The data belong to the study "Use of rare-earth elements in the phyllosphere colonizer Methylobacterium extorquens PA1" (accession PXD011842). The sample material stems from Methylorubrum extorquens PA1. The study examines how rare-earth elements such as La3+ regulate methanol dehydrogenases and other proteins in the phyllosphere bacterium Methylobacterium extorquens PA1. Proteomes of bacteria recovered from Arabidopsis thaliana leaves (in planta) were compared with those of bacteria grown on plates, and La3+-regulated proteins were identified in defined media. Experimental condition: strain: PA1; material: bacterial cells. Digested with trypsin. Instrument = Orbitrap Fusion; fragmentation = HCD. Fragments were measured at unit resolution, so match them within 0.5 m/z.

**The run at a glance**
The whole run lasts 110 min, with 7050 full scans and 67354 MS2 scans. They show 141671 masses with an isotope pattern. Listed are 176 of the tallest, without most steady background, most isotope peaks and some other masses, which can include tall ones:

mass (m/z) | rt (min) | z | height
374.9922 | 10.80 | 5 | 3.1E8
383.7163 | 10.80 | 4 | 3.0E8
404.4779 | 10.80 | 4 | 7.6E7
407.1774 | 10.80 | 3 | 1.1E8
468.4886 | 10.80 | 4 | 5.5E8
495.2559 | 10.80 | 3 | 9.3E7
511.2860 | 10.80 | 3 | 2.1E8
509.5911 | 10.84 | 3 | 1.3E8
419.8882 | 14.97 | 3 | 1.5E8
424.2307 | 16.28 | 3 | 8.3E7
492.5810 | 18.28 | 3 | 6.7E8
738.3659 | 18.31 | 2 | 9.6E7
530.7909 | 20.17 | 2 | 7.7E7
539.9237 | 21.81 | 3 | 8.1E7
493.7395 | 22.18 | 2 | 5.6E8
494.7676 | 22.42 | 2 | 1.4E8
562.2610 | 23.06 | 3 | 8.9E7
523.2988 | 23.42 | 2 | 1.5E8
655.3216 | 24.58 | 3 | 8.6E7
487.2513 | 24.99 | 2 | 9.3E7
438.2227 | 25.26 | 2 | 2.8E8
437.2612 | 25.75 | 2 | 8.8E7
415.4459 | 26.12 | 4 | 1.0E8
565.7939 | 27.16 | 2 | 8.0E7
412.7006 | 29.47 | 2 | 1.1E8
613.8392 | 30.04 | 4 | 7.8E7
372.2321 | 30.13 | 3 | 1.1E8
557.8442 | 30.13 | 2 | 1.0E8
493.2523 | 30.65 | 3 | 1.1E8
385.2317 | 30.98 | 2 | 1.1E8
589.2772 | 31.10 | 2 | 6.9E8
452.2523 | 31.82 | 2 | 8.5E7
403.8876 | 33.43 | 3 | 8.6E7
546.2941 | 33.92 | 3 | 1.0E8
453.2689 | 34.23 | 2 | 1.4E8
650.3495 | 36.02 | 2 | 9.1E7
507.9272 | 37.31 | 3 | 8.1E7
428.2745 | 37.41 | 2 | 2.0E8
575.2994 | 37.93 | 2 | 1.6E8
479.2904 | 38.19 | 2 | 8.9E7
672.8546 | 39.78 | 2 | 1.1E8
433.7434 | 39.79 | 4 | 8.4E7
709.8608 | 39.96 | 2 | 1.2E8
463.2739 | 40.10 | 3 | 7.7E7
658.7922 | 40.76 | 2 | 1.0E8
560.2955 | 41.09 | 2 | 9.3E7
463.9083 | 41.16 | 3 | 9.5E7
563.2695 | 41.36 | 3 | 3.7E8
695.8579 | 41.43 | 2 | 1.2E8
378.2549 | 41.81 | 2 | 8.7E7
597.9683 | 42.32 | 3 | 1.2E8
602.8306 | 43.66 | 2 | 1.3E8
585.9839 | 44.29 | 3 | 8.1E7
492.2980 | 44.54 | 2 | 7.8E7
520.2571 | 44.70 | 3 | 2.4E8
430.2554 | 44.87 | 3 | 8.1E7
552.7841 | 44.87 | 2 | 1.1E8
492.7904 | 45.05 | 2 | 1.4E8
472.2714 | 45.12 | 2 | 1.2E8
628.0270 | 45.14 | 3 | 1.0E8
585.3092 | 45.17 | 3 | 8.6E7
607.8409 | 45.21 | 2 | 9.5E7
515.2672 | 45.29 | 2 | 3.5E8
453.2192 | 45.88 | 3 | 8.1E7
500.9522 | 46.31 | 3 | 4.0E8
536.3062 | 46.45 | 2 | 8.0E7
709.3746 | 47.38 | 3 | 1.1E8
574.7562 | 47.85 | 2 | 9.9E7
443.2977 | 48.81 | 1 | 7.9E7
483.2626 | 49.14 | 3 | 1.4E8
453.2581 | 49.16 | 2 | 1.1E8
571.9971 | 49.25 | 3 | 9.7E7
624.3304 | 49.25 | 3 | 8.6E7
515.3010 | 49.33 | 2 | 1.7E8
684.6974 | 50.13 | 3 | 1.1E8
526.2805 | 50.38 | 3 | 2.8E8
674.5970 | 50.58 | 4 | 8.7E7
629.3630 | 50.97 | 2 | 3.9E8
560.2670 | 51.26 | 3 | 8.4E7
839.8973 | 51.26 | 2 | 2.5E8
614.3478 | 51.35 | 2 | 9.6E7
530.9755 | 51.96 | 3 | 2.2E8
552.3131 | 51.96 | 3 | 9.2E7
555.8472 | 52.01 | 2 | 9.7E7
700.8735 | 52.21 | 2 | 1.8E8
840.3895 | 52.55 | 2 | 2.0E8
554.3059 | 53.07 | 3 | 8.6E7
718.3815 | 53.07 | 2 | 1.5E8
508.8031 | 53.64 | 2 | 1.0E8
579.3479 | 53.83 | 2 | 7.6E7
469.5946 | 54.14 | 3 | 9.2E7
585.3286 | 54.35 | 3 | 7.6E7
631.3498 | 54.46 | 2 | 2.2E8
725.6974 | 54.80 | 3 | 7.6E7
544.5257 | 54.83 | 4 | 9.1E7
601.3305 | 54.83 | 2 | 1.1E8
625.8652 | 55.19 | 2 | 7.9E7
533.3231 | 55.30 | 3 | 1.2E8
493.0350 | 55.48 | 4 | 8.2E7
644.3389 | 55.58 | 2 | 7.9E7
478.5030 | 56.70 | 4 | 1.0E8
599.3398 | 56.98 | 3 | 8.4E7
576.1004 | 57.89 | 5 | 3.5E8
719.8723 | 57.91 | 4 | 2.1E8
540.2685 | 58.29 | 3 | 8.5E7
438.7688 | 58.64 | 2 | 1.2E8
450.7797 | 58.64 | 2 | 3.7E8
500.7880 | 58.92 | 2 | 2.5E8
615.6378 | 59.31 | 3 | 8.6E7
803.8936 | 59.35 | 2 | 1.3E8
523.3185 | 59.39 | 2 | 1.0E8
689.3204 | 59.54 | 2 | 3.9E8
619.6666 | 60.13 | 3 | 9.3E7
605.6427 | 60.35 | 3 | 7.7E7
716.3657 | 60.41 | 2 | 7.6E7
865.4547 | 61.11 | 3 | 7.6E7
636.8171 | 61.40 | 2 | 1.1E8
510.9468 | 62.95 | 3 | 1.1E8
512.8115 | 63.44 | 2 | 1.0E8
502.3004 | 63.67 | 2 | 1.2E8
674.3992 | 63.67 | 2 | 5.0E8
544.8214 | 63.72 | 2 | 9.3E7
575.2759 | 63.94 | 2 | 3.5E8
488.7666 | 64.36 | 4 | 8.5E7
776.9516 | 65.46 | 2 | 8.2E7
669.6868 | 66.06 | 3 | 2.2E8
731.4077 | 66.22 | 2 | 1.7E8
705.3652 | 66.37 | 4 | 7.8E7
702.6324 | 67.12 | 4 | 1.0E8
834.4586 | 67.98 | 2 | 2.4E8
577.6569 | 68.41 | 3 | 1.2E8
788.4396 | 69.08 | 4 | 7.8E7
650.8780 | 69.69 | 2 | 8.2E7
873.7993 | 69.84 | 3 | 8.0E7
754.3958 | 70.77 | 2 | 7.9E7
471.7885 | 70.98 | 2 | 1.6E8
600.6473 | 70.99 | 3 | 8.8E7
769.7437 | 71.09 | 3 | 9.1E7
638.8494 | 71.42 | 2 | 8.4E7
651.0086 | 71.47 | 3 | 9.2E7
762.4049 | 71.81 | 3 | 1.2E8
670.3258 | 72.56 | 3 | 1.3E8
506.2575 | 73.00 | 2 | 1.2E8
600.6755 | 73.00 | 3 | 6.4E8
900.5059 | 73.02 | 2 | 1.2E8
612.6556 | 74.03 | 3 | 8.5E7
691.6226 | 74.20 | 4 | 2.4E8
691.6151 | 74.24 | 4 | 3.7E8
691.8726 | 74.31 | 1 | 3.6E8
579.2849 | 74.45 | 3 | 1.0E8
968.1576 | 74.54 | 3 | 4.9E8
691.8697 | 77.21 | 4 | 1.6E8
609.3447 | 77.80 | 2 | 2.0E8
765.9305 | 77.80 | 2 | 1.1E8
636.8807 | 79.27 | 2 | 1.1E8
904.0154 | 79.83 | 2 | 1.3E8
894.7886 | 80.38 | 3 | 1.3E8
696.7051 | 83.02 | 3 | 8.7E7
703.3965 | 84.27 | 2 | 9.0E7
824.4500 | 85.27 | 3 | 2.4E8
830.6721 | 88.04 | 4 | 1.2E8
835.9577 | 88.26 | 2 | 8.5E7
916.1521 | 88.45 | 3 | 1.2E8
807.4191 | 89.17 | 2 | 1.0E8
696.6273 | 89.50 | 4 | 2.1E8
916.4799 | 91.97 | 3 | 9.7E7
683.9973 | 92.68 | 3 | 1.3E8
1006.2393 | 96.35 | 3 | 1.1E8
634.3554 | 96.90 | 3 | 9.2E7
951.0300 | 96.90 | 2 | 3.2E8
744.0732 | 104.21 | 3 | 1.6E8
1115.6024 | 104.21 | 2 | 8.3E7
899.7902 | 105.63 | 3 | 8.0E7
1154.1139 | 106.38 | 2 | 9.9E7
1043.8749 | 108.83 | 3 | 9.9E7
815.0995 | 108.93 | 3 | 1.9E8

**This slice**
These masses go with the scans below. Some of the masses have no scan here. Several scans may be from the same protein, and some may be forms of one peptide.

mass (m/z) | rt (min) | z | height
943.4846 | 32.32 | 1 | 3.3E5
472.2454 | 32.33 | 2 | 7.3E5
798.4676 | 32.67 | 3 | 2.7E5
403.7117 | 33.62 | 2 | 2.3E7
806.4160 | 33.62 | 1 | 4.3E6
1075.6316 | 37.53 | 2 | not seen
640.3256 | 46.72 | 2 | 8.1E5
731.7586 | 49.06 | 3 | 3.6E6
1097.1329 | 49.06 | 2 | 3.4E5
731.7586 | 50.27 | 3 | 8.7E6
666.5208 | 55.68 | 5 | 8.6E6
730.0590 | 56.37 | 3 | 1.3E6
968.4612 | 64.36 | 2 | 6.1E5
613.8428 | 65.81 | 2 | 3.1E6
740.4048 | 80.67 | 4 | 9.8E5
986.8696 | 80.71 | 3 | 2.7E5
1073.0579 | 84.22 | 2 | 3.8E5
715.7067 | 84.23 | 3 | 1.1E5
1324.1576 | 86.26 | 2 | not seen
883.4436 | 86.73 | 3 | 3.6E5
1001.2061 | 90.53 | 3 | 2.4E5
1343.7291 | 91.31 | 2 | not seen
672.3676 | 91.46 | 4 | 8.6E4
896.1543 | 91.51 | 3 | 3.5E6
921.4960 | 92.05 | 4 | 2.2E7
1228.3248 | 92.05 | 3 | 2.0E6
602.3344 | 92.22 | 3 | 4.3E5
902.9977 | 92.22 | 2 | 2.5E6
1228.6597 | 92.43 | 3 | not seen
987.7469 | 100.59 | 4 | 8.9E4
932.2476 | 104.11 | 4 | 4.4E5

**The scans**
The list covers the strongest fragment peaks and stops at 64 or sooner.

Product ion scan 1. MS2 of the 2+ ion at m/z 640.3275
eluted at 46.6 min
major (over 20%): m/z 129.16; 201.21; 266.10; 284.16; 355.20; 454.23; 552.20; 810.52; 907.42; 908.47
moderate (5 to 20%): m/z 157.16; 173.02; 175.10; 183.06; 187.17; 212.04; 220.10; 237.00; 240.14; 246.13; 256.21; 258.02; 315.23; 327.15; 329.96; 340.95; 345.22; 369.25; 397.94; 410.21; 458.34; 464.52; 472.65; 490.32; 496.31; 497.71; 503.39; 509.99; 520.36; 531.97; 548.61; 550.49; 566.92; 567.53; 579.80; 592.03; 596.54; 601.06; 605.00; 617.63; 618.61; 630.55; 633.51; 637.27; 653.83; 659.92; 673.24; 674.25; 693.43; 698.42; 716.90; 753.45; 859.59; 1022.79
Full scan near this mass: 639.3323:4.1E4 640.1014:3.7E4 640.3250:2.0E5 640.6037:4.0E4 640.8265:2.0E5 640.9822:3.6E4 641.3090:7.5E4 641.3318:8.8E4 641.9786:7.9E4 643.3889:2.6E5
Fragment ions: 157.16 -> y1-H2O; 175.10 -> y1; 183.06 -> b2-H2O; 201.21 -> b2; 284.16 -> b3-H2O; 345.22 -> a4; 355.20 -> b4-H2O; 454.23 -> y8^2; 496.31 -> y4; 567.53 -> y5; 753.45 -> y6; 810.52 -> y7; 907.42 -> y8; 908.47 -> y8+i
Candidate peptides:
- VTTAPGWASAYR, 0.95
Protein: 3-methylmercaptopropionyl-CoA dehydrogenase (KEC54_23040, A0AAX3WFE2, Methylorubrum extorquens)

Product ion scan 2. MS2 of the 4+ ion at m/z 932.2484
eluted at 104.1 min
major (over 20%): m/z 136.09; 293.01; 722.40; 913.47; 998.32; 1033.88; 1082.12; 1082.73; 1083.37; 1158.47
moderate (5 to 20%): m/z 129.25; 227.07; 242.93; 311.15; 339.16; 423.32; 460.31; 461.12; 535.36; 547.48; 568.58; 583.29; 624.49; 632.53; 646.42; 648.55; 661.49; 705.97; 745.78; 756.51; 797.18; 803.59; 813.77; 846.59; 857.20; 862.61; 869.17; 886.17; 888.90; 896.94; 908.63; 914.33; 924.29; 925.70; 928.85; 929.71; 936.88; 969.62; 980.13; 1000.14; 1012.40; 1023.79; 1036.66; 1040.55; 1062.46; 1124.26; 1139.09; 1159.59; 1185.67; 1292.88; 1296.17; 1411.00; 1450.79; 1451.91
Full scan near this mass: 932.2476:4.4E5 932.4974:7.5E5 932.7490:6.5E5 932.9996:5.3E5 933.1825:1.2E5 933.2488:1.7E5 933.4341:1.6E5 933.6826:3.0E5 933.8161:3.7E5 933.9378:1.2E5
Fragment ions: 129.25 -> a1; 136.09 -> Y immonium; 460.31 -> y4; 547.48 -> y5; 646.42 -> y6; 661.49 -> b11^2; 705.97 -> y13^2; 745.78 -> y7; 756.51 -> y14^2; 857.20 -> y24^3; 862.61 -> y16^2; 913.47 -> y17^2; 969.62 -> y18^2 or y9-H2O; 998.32 -> y19^2; 1033.88 -> y20^2; 1082.12 -> y21^2; 1124.26 -> y31^3; 1139.09 -> y22^2; 1158.47 -> b10 or b21^2; 1185.67 -> y11; 1411.00 -> y13; 1450.79 -> b12; 1451.91 -> b12+i
Candidate peptides:
- [Carbamyl]-LSLGYSHDIEYEIPAGITIVTPKPTEIVVSGIDR, 0.75
- something else, 0.25
Protein: Large ribosomal subunit protein uL6 (rplF, A9W4S5, Methylorubrum extorquens), if the peptide is right

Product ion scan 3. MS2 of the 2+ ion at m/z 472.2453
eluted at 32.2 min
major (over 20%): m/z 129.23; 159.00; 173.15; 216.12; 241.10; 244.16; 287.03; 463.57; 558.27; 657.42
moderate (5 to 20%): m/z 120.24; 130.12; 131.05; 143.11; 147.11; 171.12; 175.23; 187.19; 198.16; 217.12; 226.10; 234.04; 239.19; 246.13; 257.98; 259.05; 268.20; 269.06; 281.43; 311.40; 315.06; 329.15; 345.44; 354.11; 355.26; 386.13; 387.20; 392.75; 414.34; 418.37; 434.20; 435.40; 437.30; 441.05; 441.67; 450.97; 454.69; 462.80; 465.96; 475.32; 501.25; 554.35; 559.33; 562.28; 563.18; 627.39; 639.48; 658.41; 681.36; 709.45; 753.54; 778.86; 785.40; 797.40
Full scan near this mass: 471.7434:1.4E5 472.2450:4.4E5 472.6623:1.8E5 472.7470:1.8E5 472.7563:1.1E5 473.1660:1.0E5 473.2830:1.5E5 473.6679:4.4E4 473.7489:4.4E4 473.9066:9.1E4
Fragment ions: 147.11 -> y1; 159.00 -> b1; 216.12 -> b2; 226.10 -> y2-H2O; 244.16 -> y2; 259.05 -> a3; 269.06 -> b3-H2O; 287.03 -> b3; 329.15 -> y6^2; 354.11 -> y3-H2O; 386.13 -> b4; 463.57 -> precursor-H2O^2; 554.35 -> b6-H2O; 558.27 -> y5; 559.33 -> y5+i; 639.48 -> y6-H2O; 657.42 -> y6; 658.41 -> y6+i; 785.40 -> y8; 797.40 -> b8
Candidate peptides:
- [Carbamyl]-DGAVSVQPK, 0.85
- something else, 0.15
Protein: Large ribosomal subunit protein uL6 (rplF, A9W4S5, Methylorubrum extorquens)

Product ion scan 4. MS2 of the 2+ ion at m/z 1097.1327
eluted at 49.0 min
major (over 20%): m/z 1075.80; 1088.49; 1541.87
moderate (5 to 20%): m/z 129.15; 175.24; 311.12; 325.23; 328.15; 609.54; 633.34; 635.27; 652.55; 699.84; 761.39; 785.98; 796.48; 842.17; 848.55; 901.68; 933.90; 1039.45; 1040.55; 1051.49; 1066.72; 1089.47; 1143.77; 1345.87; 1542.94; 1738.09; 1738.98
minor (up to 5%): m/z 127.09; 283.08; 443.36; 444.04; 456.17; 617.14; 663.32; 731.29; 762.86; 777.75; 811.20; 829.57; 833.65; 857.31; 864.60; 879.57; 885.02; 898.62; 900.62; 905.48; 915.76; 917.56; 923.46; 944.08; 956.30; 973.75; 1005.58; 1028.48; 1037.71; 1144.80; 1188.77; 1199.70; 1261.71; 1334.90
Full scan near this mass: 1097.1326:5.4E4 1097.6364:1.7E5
Fragment ions: 129.15 -> y1-H2O; 311.12 -> b3-NH3; 328.15 -> b3; 456.17 -> b4; 633.34 -> y6; 635.27 -> b6-NH3; 652.55 -> b6; 833.65 -> y8; 848.55 -> b8; 917.56 -> a9; 933.90 -> y19^2; 1005.58 -> y10; 1088.49 -> precursor-H2O^2; 1143.77 -> y12-H2O; 1144.80 -> y12-H2O+i; 1188.77 -> b12; 1261.71 -> a13; 1345.87 -> y14; 1541.87 -> y16; 1738.09 -> y18; 1738.98 -> y18+i
Candidate peptides:
- [Carbamyl]-VGKKPVPVPSGVTATVTGQTVK, 0.35
- something else, 0.65
Protein: Large ribosomal subunit protein uL6 (rplF, A9W4S5, Methylorubrum extorquens), if the peptide is right

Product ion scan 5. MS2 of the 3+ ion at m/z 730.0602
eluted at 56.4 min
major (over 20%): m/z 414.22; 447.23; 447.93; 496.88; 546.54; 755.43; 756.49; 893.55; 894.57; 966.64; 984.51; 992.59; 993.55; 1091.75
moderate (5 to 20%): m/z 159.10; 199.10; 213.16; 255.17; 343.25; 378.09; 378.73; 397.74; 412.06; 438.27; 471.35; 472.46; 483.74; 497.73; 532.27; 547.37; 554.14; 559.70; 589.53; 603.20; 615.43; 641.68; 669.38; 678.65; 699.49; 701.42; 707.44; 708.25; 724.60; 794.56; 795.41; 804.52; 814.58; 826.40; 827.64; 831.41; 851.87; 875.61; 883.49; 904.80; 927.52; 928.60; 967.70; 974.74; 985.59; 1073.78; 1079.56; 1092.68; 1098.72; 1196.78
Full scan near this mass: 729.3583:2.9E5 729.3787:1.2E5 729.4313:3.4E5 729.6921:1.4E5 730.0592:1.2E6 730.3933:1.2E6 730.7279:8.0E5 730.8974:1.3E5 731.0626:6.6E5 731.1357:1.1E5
Fragment ions: 159.10 -> a2; 343.25 -> y3; 397.74 -> b8^2; 414.22 -> y4; 447.23 -> b9^2; 496.88 -> b10^2; 546.54 -> b11^2; 755.43 -> y7; 756.49 -> y7+i; 794.56 -> b8; 795.41 -> b8+i; 826.40 -> y8; 875.61 -> b9-H2O; 893.55 -> b9; 904.80 -> y18^2; 927.52 -> y9; 984.51 -> y10; 985.59 -> y10+i; 992.59 -> b10; 993.55 -> b10+i; 1079.56 -> y11-H2O; 1091.75 -> b11; 1092.68 -> b11+i; 1196.78 -> y12
Candidate peptides:
- EGPPKGEVVVVIGTAPEDAAPR, 0.99
Protein: Ribosomal RNA small subunit methyltransferase I (rmsL, A0A2N9AZ64, Methylorubrum extorquens)

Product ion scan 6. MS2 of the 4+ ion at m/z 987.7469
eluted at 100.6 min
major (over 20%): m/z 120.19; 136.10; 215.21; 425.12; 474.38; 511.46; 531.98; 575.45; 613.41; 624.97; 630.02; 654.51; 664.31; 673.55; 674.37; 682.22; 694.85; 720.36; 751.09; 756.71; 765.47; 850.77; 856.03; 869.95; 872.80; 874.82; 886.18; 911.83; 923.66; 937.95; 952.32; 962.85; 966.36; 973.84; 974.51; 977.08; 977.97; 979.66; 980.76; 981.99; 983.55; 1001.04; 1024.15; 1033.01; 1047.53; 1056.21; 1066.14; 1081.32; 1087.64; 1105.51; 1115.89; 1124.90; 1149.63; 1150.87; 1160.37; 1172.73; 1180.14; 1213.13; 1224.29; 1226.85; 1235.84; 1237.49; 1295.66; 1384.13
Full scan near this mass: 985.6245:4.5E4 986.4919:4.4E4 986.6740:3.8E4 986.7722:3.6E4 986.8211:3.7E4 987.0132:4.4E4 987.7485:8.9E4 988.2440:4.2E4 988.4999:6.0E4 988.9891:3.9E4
Fragment ions: no assignments
Candidate peptides: no reliable match

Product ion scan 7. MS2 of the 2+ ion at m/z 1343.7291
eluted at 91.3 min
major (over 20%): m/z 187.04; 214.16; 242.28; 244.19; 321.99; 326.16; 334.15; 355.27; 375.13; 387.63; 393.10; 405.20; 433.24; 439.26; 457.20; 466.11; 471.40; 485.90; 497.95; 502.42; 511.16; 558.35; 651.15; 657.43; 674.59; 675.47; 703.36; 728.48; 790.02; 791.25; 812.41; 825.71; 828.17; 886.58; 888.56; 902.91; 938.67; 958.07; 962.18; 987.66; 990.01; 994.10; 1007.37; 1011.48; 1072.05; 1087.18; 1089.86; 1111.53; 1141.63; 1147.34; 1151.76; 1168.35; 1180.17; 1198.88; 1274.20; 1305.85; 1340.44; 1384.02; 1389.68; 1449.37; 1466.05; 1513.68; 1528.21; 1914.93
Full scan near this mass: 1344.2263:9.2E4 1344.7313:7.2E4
Compared with scan 3, this peptide measures about 1742.97 Da heavier. Shared peaks include that scan's y2, y5 and y6.
Fragment ions: 187.04 -> b2; 244.19 -> y2; 355.27 -> y3-NH3; 471.40 -> y4; 558.35 -> y5; 657.43 -> y6; 674.59 -> b6; 675.47 -> b6+i; 728.48 -> y7; 1007.37 -> y19^2
Candidate peptides:
- GELQFVVPSQVVVEFKDGAVSVQPK, 0.90
Protein: Large ribosomal subunit protein uL6 (rplF, A9W4S5, Methylorubrum extorquens)

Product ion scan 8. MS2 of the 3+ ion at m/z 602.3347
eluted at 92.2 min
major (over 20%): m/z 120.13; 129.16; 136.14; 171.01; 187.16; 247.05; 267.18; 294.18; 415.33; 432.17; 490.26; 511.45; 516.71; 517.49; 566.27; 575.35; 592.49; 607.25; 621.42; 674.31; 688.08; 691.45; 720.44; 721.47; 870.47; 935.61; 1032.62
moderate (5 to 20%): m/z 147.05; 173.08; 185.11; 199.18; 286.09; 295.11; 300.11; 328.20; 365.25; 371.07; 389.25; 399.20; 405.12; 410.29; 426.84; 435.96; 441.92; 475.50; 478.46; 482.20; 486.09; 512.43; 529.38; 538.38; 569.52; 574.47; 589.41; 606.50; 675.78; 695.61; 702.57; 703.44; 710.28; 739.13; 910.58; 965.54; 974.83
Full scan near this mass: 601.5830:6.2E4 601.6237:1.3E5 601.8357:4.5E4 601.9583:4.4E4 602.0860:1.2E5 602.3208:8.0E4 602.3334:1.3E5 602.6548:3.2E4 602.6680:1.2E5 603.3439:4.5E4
Compared with scan 7, this peptide measures about 881.46 Da lighter. Recurring here: scan 7's b2 and b6. Moved by the same mass, divided by the ion's charge: that scan's y19^2 to 566.27 (y10^2 here).
Fragment ions: 120.13 -> F immonium; 129.16 -> y1-H2O; 147.05 -> y1; 187.16 -> b2; 294.18 -> y2; 300.11 -> b3; 426.84 -> b8-H2O^2; 435.96 -> b8^2; 516.71 -> y9^2; 566.27 -> y10^2; 575.35 -> b5; 621.42 -> y5; 674.31 -> b6; 703.44 -> y6-NH3; 720.44 -> y6; 870.47 -> b8; 935.61 -> y8; 1032.62 -> y9
Candidate peptides:
- GELQFVVPSQVVVEFK, 0.99
Protein: Large ribosomal subunit protein uL6 (rplF, A9W4S5, Methylorubrum extorquens)

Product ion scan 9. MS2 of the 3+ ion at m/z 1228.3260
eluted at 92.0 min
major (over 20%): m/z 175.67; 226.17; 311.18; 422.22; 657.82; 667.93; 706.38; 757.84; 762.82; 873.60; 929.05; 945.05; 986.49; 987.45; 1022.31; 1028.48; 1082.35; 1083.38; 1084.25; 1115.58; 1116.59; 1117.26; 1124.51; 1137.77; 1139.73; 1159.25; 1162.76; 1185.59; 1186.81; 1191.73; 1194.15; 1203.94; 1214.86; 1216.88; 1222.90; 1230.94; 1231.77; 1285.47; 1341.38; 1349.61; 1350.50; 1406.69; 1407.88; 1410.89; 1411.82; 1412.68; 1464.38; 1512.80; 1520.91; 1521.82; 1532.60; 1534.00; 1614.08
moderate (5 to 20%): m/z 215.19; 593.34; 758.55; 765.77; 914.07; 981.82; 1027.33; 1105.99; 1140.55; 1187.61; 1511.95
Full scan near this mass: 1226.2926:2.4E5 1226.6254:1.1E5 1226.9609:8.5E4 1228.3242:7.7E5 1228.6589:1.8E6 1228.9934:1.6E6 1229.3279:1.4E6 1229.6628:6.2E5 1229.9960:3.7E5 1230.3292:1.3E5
Fragment ions: 593.34 -> y11^2 or a6; 657.82 -> y12^2; 706.38 -> y13^2; 758.55 -> b7; 873.60 -> b8; 986.49 -> b9; 987.45 -> b9+i; 1082.35 -> y21^2; 1115.58 -> b10; 1116.59 -> b10+i; 1185.59 -> y11 or b22^2; 1349.61 -> y25^2; 1410.89 -> y13; 1511.95 -> y14; 1520.91 -> b13; 1521.82 -> b13+i
Candidate peptides:
- LSLGYSHDIEYEIPAGITIVTPKPTEIVVSGIDR, 0.90
Protein: Large ribosomal subunit protein uL6 (rplF, A9W4S5, Methylorubrum extorquens)

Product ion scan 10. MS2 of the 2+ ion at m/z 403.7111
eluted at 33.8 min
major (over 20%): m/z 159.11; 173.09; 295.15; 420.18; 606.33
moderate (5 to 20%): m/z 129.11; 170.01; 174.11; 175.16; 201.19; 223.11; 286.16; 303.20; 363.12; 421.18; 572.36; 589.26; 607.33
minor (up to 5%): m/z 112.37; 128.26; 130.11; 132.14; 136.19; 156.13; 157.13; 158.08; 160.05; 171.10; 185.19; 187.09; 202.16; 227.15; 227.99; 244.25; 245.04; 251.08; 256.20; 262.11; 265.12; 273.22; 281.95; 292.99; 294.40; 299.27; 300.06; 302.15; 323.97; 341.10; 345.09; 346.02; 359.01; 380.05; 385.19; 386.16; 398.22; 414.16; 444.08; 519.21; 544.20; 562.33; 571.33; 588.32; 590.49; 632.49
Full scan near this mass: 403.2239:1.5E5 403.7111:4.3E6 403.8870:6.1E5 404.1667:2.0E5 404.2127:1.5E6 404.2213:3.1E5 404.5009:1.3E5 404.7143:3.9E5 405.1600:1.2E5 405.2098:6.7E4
Fragment ions: 157.13 -> y1-H2O; 158.08 -> y1-NH3; 159.11 -> W immonium; 173.09 -> a2; 175.16 -> y1; 201.19 -> b2; 262.11 -> y2; 363.12 -> y3; 420.18 -> y4; 421.18 -> y4+i; 589.26 -> y5-NH3; 606.33 -> y5; 607.33 -> y5+i; 632.49 -> b6
Candidate peptides:
- SLWGTSR, 0.99
Protein: Large ribosomal subunit protein uL6 (rplF, A9W4S5, Methylorubrum extorquens)

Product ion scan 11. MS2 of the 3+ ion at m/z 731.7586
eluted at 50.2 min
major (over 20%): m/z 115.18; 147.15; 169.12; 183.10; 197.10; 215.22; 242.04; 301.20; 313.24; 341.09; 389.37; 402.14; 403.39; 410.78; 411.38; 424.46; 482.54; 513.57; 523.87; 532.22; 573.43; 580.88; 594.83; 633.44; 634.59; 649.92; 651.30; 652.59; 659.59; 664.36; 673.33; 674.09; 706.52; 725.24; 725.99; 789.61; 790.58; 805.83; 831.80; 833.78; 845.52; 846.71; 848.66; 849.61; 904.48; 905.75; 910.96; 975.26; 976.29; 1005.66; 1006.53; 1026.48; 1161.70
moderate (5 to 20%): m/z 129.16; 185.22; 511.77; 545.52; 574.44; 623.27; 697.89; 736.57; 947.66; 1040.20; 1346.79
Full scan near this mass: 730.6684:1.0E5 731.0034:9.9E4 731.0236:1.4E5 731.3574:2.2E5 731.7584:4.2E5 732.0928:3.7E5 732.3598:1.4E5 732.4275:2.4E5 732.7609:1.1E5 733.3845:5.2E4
Fragment ions: 115.18 -> a1; 129.16 -> y1-H2O; 147.15 -> y1; 532.22 -> y5; 545.52 -> b11^2; 594.83 -> b12^2; 633.44 -> y6; 634.59 -> y6+i; 652.59 -> b6; 673.33 -> y14^2; 725.99 -> precursor-H2O^3; 831.80 -> b17^2; 833.78 -> y8; 848.66 -> b8; 904.48 -> y9; 1005.66 -> y10; 1006.53 -> y10+i; 1026.48 -> y21^2; 1161.70 -> y12
Candidate peptides:
- [Carbamyl]-VGKKPVPVPSGVTATVTGQTVK, 0.55
- VGK[Carbamyl]KPVPVPSGVTATVTGQTVK, 0.10
- VGKK[Carbamyl]PVPVPSGVTATVTGQTVK, 0.05
- something else, 0.30
The doubt is over which residue is modified.
Protein: Large ribosomal subunit protein uL6 (rplF, A9W4S5, Methylorubrum extorquens), if the peptide is right

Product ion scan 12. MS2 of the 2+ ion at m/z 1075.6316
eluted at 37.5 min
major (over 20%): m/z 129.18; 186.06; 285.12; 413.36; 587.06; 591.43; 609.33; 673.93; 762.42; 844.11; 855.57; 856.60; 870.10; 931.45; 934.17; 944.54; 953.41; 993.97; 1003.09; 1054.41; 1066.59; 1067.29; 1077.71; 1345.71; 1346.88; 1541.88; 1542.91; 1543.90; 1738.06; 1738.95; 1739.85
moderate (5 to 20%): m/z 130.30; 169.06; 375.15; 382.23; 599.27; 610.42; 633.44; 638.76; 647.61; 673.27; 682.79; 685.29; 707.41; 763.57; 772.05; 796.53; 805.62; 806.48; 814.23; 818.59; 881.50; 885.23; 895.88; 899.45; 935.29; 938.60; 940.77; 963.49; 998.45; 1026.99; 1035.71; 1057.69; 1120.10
Fragment ions: 129.18 -> a2; 285.12 -> b3; 413.36 -> b4; 591.43 -> b6-H2O; 609.33 -> b6; 610.42 -> b6+i; 633.44 -> y6; 673.27 -> y14^2; 805.62 -> b8; 953.41 -> b20^2; 1066.59 -> precursor-H2O^2; 1345.71 -> y14; 1541.88 -> y16; 1738.06 -> y18
Candidate peptides:
- VGKKPVPVPSGVTATVTGQTVK, 0.90
Protein: Large ribosomal subunit protein uL6 (rplF, A9W4S5, Methylorubrum extorquens)

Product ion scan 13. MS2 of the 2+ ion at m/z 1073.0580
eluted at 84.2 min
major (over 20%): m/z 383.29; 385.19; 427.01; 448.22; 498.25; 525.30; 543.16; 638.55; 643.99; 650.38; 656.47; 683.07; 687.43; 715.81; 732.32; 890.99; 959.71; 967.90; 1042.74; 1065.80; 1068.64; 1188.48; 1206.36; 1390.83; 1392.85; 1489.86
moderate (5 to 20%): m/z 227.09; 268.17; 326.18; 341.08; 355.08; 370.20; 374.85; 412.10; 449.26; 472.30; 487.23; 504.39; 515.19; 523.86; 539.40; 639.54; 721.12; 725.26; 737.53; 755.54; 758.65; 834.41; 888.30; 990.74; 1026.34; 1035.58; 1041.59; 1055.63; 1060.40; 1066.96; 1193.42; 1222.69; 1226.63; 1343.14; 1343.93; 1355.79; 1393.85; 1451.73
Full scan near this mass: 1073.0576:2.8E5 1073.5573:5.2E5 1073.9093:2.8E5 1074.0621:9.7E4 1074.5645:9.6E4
Fragment ions: 341.08 -> b4-H2O; 448.22 -> y4; 449.26 -> y4+i; 472.30 -> b5; 525.30 -> b6-H2O; 543.16 -> b6; 638.55 -> b7-H2O; 639.54 -> b7-H2O+i; 650.38 -> y6; 656.47 -> b7; 737.53 -> b8-H2O; 755.54 -> b8; 959.71 -> y9; 1060.40 -> y10; 1188.48 -> y12; 1390.83 -> y14; 1489.86 -> y15
Candidate peptides:
- AGETLALVSDAGTPLVSDPGFK, 0.90
Protein: Ribosomal RNA small subunit methyltransferase I (rmsL, A0A2N9AZ64, Methylorubrum extorquens)

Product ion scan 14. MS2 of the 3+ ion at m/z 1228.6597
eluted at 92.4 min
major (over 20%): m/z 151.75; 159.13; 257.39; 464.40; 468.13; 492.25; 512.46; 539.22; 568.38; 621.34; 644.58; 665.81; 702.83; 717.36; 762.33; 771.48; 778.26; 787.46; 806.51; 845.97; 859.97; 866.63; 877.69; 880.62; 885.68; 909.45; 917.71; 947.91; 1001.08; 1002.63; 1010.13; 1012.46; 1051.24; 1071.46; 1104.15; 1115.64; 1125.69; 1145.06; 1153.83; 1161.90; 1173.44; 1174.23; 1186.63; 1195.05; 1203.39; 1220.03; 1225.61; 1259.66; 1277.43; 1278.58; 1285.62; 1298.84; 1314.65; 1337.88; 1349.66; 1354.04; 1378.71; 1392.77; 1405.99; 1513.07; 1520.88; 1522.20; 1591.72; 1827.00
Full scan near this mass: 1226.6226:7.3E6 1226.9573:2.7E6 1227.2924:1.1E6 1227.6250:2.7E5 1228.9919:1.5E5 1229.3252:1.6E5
Fragment ions: 621.34 -> b6; 806.51 -> y15^2; 1051.24 -> y29^3; 1115.64 -> b10; 1161.90 -> y32^3; 1186.63 -> y11; 1285.62 -> y24^2; 1314.65 -> y12; 1349.66 -> y25^2; 1513.07 -> y14; 1520.88 -> b13
Candidate peptides:
- LSLGYSHDIEYEIPAGITIVTPKPTEIVVSGIDR[Deamidated], 0.40
- something else, 0.60
Protein: Large ribosomal subunit protein uL6 (rplF, A9W4S5, Methylorubrum extorquens), if the peptide is right

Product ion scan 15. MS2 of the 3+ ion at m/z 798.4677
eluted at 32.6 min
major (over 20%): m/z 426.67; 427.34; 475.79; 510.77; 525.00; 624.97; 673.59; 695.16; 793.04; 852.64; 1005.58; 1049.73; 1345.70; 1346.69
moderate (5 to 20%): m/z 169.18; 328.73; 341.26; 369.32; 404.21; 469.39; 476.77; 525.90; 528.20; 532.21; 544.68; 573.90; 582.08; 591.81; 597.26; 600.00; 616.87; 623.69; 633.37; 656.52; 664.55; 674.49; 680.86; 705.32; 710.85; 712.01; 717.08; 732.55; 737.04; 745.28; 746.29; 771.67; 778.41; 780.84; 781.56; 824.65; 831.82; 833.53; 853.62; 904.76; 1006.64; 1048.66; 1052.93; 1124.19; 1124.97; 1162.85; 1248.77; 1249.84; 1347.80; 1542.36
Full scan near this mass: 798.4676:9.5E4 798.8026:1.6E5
Compared with scan 12, this peptide measures about 243.13 Da heavier. Shared peaks include that scan's y6, y14 and y14^2. Shifted by that mass: that scan's b4 to 656.52 (b6 here), b6 to 852.64 (b8 here), b8 to 1048.66 (b10 here).
Fragment ions: 328.73 -> b6^2; 426.67 -> b8^2; 475.79 -> b9^2; 525.00 -> b10^2; 532.21 -> y5; 624.97 -> y13^2; 633.37 -> y6; 656.52 -> b6; 664.55 -> y14-H2O^2; 673.59 -> y14^2; 695.16 -> b14^2; 717.08 -> b22^3; 732.55 -> y7; 771.67 -> y16^2; 780.84 -> b16^2; 831.82 -> b17^2; 833.53 -> y8; 852.64 -> b8; 853.62 -> b8+i; 1005.58 -> y10; 1006.64 -> y10+i; 1048.66 -> b10; 1124.19 -> b23^2; 1248.77 -> y13; 1345.70 -> y14; 1346.69 -> y14+i
Candidate peptides:
- SRVGKKPVPVPSGVTATVTGQTVK, 0.99
Protein: Large ribosomal subunit protein uL6 (rplF, A9W4S5, Methylorubrum extorquens)

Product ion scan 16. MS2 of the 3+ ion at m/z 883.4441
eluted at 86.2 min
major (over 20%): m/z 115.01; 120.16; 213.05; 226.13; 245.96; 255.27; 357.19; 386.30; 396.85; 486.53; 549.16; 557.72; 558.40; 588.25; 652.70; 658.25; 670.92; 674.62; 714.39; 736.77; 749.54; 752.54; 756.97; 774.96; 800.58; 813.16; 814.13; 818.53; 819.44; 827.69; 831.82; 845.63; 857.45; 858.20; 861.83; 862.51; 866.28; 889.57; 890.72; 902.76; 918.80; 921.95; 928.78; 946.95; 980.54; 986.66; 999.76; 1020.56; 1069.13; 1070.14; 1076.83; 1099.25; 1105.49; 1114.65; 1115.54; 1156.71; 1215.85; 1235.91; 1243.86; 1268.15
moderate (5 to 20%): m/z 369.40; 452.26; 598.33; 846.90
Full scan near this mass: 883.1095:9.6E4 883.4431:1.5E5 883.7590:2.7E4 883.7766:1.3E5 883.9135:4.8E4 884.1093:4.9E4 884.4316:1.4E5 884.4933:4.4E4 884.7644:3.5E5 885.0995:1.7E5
Fragment ions: 213.05 -> b2; 357.19 -> b4; 486.53 -> b5; 652.70 -> b12^2; 674.62 -> y6; 800.58 -> y8-H2O; 818.53 -> y8; 819.44 -> y8+i; 889.57 -> y9; 890.72 -> y9+i; 902.76 -> y17^2; 1114.65 -> y11; 1115.54 -> y11+i; 1243.86 -> y12
Candidate peptides:
- LVSGEWTATMNLTEPQAGSDLSALR selected as M+1, 0.90
Protein: 3-methylmercaptopropionyl-CoA dehydrogenase (KEC54_23040, A0AAX3WFE2, Methylorubrum extorquens)

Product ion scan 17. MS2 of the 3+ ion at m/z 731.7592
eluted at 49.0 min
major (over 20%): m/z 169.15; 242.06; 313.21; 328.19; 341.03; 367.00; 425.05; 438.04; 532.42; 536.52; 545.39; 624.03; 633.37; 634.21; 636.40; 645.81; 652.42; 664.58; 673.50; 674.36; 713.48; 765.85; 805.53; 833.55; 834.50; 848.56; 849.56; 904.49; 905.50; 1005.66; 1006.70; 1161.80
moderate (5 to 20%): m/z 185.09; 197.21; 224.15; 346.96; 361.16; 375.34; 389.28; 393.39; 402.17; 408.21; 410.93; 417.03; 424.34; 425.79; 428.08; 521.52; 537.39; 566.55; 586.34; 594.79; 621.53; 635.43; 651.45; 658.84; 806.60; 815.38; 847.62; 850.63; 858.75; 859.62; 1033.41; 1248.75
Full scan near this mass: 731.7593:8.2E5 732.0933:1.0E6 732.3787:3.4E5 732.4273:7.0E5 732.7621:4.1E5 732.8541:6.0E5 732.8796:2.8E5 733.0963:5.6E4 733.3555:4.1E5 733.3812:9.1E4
Compared with scan 12, the neutral mass is about 43.01 Da heavier. Shared peaks include that scan's y6 and y14^2. Shifted by that mass: scan 12's b3 to 328.19, b6 to 652.42, b8 to 848.56.
Fragment ions: 328.19 -> b3; 375.34 -> b7^2; 532.42 -> y5; 536.52 -> b11-H2O^2; 545.39 -> b11^2; 594.79 -> b12^2; 633.37 -> y6; 636.40 -> b13-H2O^2; 645.81 -> b13^2; 652.42 -> b6; 673.50 -> y14^2; 833.55 -> y8; 834.50 -> y8+i; 848.56 -> b8; 849.56 -> b8+i; 904.49 -> y9; 1005.66 -> y10; 1006.70 -> y10+i; 1161.80 -> y12; 1248.75 -> y13
Candidate peptides:
- [Carbamyl]-VGKKPVPVPSGVTATVTGQTVK, 0.85
- something else, 0.15
Protein: Large ribosomal subunit protein uL6 (rplF, A9W4S5, Methylorubrum extorquens)

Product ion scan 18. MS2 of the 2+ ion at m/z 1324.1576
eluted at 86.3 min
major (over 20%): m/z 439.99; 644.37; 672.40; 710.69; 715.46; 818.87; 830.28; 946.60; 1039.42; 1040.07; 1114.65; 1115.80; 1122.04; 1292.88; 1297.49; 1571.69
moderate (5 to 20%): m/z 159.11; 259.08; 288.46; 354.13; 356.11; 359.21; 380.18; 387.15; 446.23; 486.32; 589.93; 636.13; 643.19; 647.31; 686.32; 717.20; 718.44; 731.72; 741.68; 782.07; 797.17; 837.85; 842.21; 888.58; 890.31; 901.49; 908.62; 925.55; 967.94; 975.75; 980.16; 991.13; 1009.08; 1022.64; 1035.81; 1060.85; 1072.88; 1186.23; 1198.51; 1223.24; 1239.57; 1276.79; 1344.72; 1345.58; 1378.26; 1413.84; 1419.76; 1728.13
Fragment ions: 159.11 -> W immonium; 359.21 -> y3; 446.23 -> y4; 486.32 -> b5; 644.37 -> a6; 672.40 -> b6; 1114.65 -> y11; 1115.80 -> y11+i; 1344.72 -> y13; 1345.58 -> y13+i
Candidate peptides:
- LVSGEWTATMNLTEPQAGSDLSALR, 0.90
Protein: 3-methylmercaptopropionyl-CoA dehydrogenase (KEC54_23040, A0AAX3WFE2, Methylorubrum extorquens)

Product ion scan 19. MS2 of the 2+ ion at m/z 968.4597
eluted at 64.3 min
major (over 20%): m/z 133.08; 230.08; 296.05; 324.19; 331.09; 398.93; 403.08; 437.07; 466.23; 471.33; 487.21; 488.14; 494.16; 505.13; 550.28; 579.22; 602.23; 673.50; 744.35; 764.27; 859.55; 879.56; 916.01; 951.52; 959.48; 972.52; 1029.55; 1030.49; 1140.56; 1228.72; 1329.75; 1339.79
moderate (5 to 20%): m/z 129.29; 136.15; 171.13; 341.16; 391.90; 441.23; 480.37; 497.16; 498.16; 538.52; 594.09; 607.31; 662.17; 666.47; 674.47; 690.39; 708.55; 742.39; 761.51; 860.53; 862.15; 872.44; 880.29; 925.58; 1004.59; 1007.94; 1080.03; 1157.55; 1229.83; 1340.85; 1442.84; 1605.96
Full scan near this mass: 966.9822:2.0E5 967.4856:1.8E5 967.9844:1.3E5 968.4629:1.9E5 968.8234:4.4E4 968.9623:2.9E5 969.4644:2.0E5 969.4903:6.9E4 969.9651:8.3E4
Fragment ions: 129.29 -> y1-H2O; 136.15 -> Y immonium; 171.13 -> b2; 331.09 -> b3; 466.23 -> a4; 487.21 -> y5; 488.14 -> y5+i; 494.16 -> b4; 579.22 -> y12^2; 602.23 -> y6; 607.31 -> b5; 673.50 -> y7; 674.47 -> y7+i; 690.39 -> b6-H2O; 708.55 -> b6; 744.35 -> y8; 761.51 -> b7-H2O; 859.55 -> y9; 860.53 -> y9+i; 879.56 -> a8; 959.48 -> precursor-H2O^2; 972.52 -> y10; 1029.55 -> y11; 1030.49 -> y11+i; 1157.55 -> y12; 1228.72 -> y13; 1229.83 -> y13+i; 1329.75 -> y14; 1442.84 -> y15; 1605.96 -> y16
Candidate peptides:
- GIC[Carbamidomethyl]YLTAQGLDAADGPEGK, 0.99
Protein: 3-methylmercaptopropionyl-CoA dehydrogenase (KEC54_23040, A0AAX3WFE2, Methylorubrum extorquens)

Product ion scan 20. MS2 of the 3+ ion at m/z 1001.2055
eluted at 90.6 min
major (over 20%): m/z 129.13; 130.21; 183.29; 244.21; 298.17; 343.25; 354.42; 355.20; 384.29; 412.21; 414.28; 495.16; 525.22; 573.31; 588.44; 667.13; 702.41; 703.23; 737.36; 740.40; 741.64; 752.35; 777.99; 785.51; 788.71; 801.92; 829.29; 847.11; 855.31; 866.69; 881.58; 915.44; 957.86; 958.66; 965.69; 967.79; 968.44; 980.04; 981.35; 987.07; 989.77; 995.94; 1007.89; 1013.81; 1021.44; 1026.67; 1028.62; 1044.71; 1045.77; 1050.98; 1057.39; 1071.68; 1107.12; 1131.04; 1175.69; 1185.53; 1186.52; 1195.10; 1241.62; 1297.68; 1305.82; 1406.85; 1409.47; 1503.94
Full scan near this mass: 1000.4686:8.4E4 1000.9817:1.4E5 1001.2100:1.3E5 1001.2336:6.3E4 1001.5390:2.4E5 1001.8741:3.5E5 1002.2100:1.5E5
Fragment ions: no assignments
Candidate peptides: unknown

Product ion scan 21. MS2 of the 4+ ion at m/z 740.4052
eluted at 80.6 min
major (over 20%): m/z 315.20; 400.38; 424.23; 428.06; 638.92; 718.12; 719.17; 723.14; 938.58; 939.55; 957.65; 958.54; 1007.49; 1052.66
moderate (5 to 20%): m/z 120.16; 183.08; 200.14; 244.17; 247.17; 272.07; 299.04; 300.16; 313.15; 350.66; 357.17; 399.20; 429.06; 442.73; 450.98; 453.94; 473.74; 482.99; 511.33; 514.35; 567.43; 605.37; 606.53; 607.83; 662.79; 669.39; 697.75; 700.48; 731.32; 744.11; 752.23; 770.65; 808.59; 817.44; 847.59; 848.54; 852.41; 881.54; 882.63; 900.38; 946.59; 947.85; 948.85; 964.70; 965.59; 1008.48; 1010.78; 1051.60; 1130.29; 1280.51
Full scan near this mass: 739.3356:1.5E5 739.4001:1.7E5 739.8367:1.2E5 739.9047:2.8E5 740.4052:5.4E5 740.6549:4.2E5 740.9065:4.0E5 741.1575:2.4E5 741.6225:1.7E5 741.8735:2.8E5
Compared with scan 7, the neutral mass is about 272.15 Da heavier. Shared peaks include that scan's y2 and y19^2. Shifted by that mass: scan 7's b6 to 946.59 (b9 here).
Fragment ions: 120.16 -> F immonium; 244.17 -> y2; 313.15 -> b4-NH3; 350.66 -> b7^2; 424.23 -> b8^2; 450.98 -> y9^2; 473.74 -> b9^2; 638.92 -> y18^3; 700.48 -> b7; 752.23 -> y14^2; 847.59 -> b8; 882.63 -> y9-H2O; 938.58 -> b27^3; 946.59 -> b9; 957.65 -> y18^2; 1007.49 -> y19^2; 1130.29 -> y21^2
Candidate peptides:
- GSKGELQFVVPSQVVVEFKDGAVSVQPK, 0.90
Protein: Large ribosomal subunit protein uL6 (rplF, A9W4S5, Methylorubrum extorquens)

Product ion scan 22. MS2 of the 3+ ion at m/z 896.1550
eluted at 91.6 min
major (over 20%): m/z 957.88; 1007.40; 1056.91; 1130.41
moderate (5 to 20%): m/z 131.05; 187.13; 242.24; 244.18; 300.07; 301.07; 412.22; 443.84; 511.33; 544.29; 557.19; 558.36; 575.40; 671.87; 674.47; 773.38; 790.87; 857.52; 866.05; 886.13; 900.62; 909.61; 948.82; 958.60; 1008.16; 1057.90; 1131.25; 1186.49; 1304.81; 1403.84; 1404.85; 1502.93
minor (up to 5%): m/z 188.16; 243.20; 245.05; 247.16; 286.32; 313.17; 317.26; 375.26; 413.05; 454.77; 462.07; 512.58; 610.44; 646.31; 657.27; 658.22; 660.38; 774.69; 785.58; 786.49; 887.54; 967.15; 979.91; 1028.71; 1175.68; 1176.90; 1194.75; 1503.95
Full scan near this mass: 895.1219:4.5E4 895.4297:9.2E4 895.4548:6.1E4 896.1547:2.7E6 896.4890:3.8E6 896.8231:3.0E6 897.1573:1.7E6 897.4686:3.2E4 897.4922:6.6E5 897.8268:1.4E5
The same neutral mass as scan 7, at another charge and at about the same time. Recurring here: that scan's b2, b6, y2, y5 and y19^2.
Fragment ions: 187.13 -> b2; 244.18 -> y2; 300.07 -> b3; 558.36 -> y5; 575.40 -> b5; 674.47 -> b6; 773.38 -> b7; 785.58 -> y8; 786.49 -> y8+i; 790.87 -> y22-H2O^3 or y22-NH3^3; 900.62 -> y9; 957.88 -> y18^2; 1007.40 -> y19^2; 1028.71 -> y10; 1056.91 -> y20^2; 1130.41 -> y21^2; 1175.68 -> y11; 1304.81 -> y12; 1403.84 -> y13; 1404.85 -> y13+i; 1502.93 -> y14; 1503.95 -> y14+i
Candidate peptides:
- GELQFVVPSQVVVEFKDGAVSVQPK, 0.99
Protein: Large ribosomal subunit protein uL6 (rplF, A9W4S5, Methylorubrum extorquens)

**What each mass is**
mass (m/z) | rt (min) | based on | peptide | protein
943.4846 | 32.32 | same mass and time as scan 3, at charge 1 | [Carbamyl]-DGAVSVQPK | rplF
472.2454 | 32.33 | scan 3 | [Carbamyl]-DGAVSVQPK | rplF
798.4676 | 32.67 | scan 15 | SRVGKKPVPVPSGVTATVTGQTVK | rplF
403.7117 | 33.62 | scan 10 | SLWGTSR | rplF
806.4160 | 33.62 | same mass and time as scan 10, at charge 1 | SLWGTSR | rplF
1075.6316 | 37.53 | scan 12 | VGKKPVPVPSGVTATVTGQTVK | rplF
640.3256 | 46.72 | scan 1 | VTTAPGWASAYR | 3-methylmercaptopropionyl-CoA dehydrogenase (A0AAX3WFE2)
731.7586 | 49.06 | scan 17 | [Carbamyl]-VGKKPVPVPSGVTATVTGQTVK | rplF
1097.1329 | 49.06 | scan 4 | [Carbamyl]-VGKKPVPVPSGVTATVTGQTVK (only a guess) | rplF, if the peptide is right
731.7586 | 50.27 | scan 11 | [Carbamyl]-VGKKPVPVPSGVTATVTGQTVK (uncertain) | rplF, if the peptide is right
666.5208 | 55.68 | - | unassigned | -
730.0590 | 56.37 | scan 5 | EGPPKGEVVVVIGTAPEDAAPR | rmsL
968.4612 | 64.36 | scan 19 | GIC[Carbamidomethyl]YLTAQGLDAADGPEGK | 3-methylmercaptopropionyl-CoA dehydrogenase (A0AAX3WFE2)
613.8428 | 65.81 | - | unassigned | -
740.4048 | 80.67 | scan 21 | GSKGELQFVVPSQVVVEFKDGAVSVQPK | rplF
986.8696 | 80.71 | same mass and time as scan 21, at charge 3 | GSKGELQFVVPSQVVVEFKDGAVSVQPK | rplF
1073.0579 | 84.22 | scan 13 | AGETLALVSDAGTPLVSDPGFK | rmsL
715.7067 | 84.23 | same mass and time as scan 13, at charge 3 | AGETLALVSDAGTPLVSDPGFK | rmsL
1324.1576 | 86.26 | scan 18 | LVSGEWTATMNLTEPQAGSDLSALR | 3-methylmercaptopropionyl-CoA dehydrogenase (A0AAX3WFE2)
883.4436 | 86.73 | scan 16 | LVSGEWTATMNLTEPQAGSDLSALR selected as M+1 | 3-methylmercaptopropionyl-CoA dehydrogenase (A0AAX3WFE2)
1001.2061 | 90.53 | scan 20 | unassigned | -
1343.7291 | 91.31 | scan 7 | GELQFVVPSQVVVEFKDGAVSVQPK | rplF
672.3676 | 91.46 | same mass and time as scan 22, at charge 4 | GELQFVVPSQVVVEFKDGAVSVQPK | rplF
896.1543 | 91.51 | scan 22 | GELQFVVPSQVVVEFKDGAVSVQPK | rplF
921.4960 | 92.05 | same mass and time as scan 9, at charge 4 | LSLGYSHDIEYEIPAGITIVTPKPTEIVVSGIDR | rplF
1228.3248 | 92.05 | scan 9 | LSLGYSHDIEYEIPAGITIVTPKPTEIVVSGIDR | rplF
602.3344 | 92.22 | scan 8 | GELQFVVPSQVVVEFK | rplF
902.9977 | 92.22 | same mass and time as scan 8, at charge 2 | GELQFVVPSQVVVEFK | rplF
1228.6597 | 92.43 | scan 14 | LSLGYSHDIEYEIPAGITIVTPKPTEIVVSGIDR[Deamidated] (only a guess) | rplF, if the peptide is right
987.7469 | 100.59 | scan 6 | unassigned | -
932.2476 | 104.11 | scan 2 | [Carbamyl]-LSLGYSHDIEYEIPAGITIVTPKPTEIVVSGIDR (uncertain) | rplF, if the peptide is right

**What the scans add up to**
- Scans 1, 16, 18 and 19: 3 peptides of 3-methylmercaptopropionyl-CoA dehydrogenase (KEC54_23040, A0AAX3WFE2, Methylorubrum extorquens). These scans cover residues 70-81, 151-175 and 353-371 of its 587 residues.
- Scans 3, 7, 8, 9, 10, 12, 15, 17, 21 and 22: 8 peptides of Large ribosomal subunit protein uL6 (rplF, A9W4S5, Methylorubrum extorquens). These scans cover residues 2-25, 28-55, 63-69 and 105-138 of its 177 residues. Scans 2, 4, 11 and 14 may belong here too.
- Scans 5 and 13: 2 peptides of Ribosomal RNA small subunit methyltransferase I (rmsL, A0A2N9AZ64, Methylorubrum extorquens). These scans cover residues 104-125 and 241-262 of its 316 residues.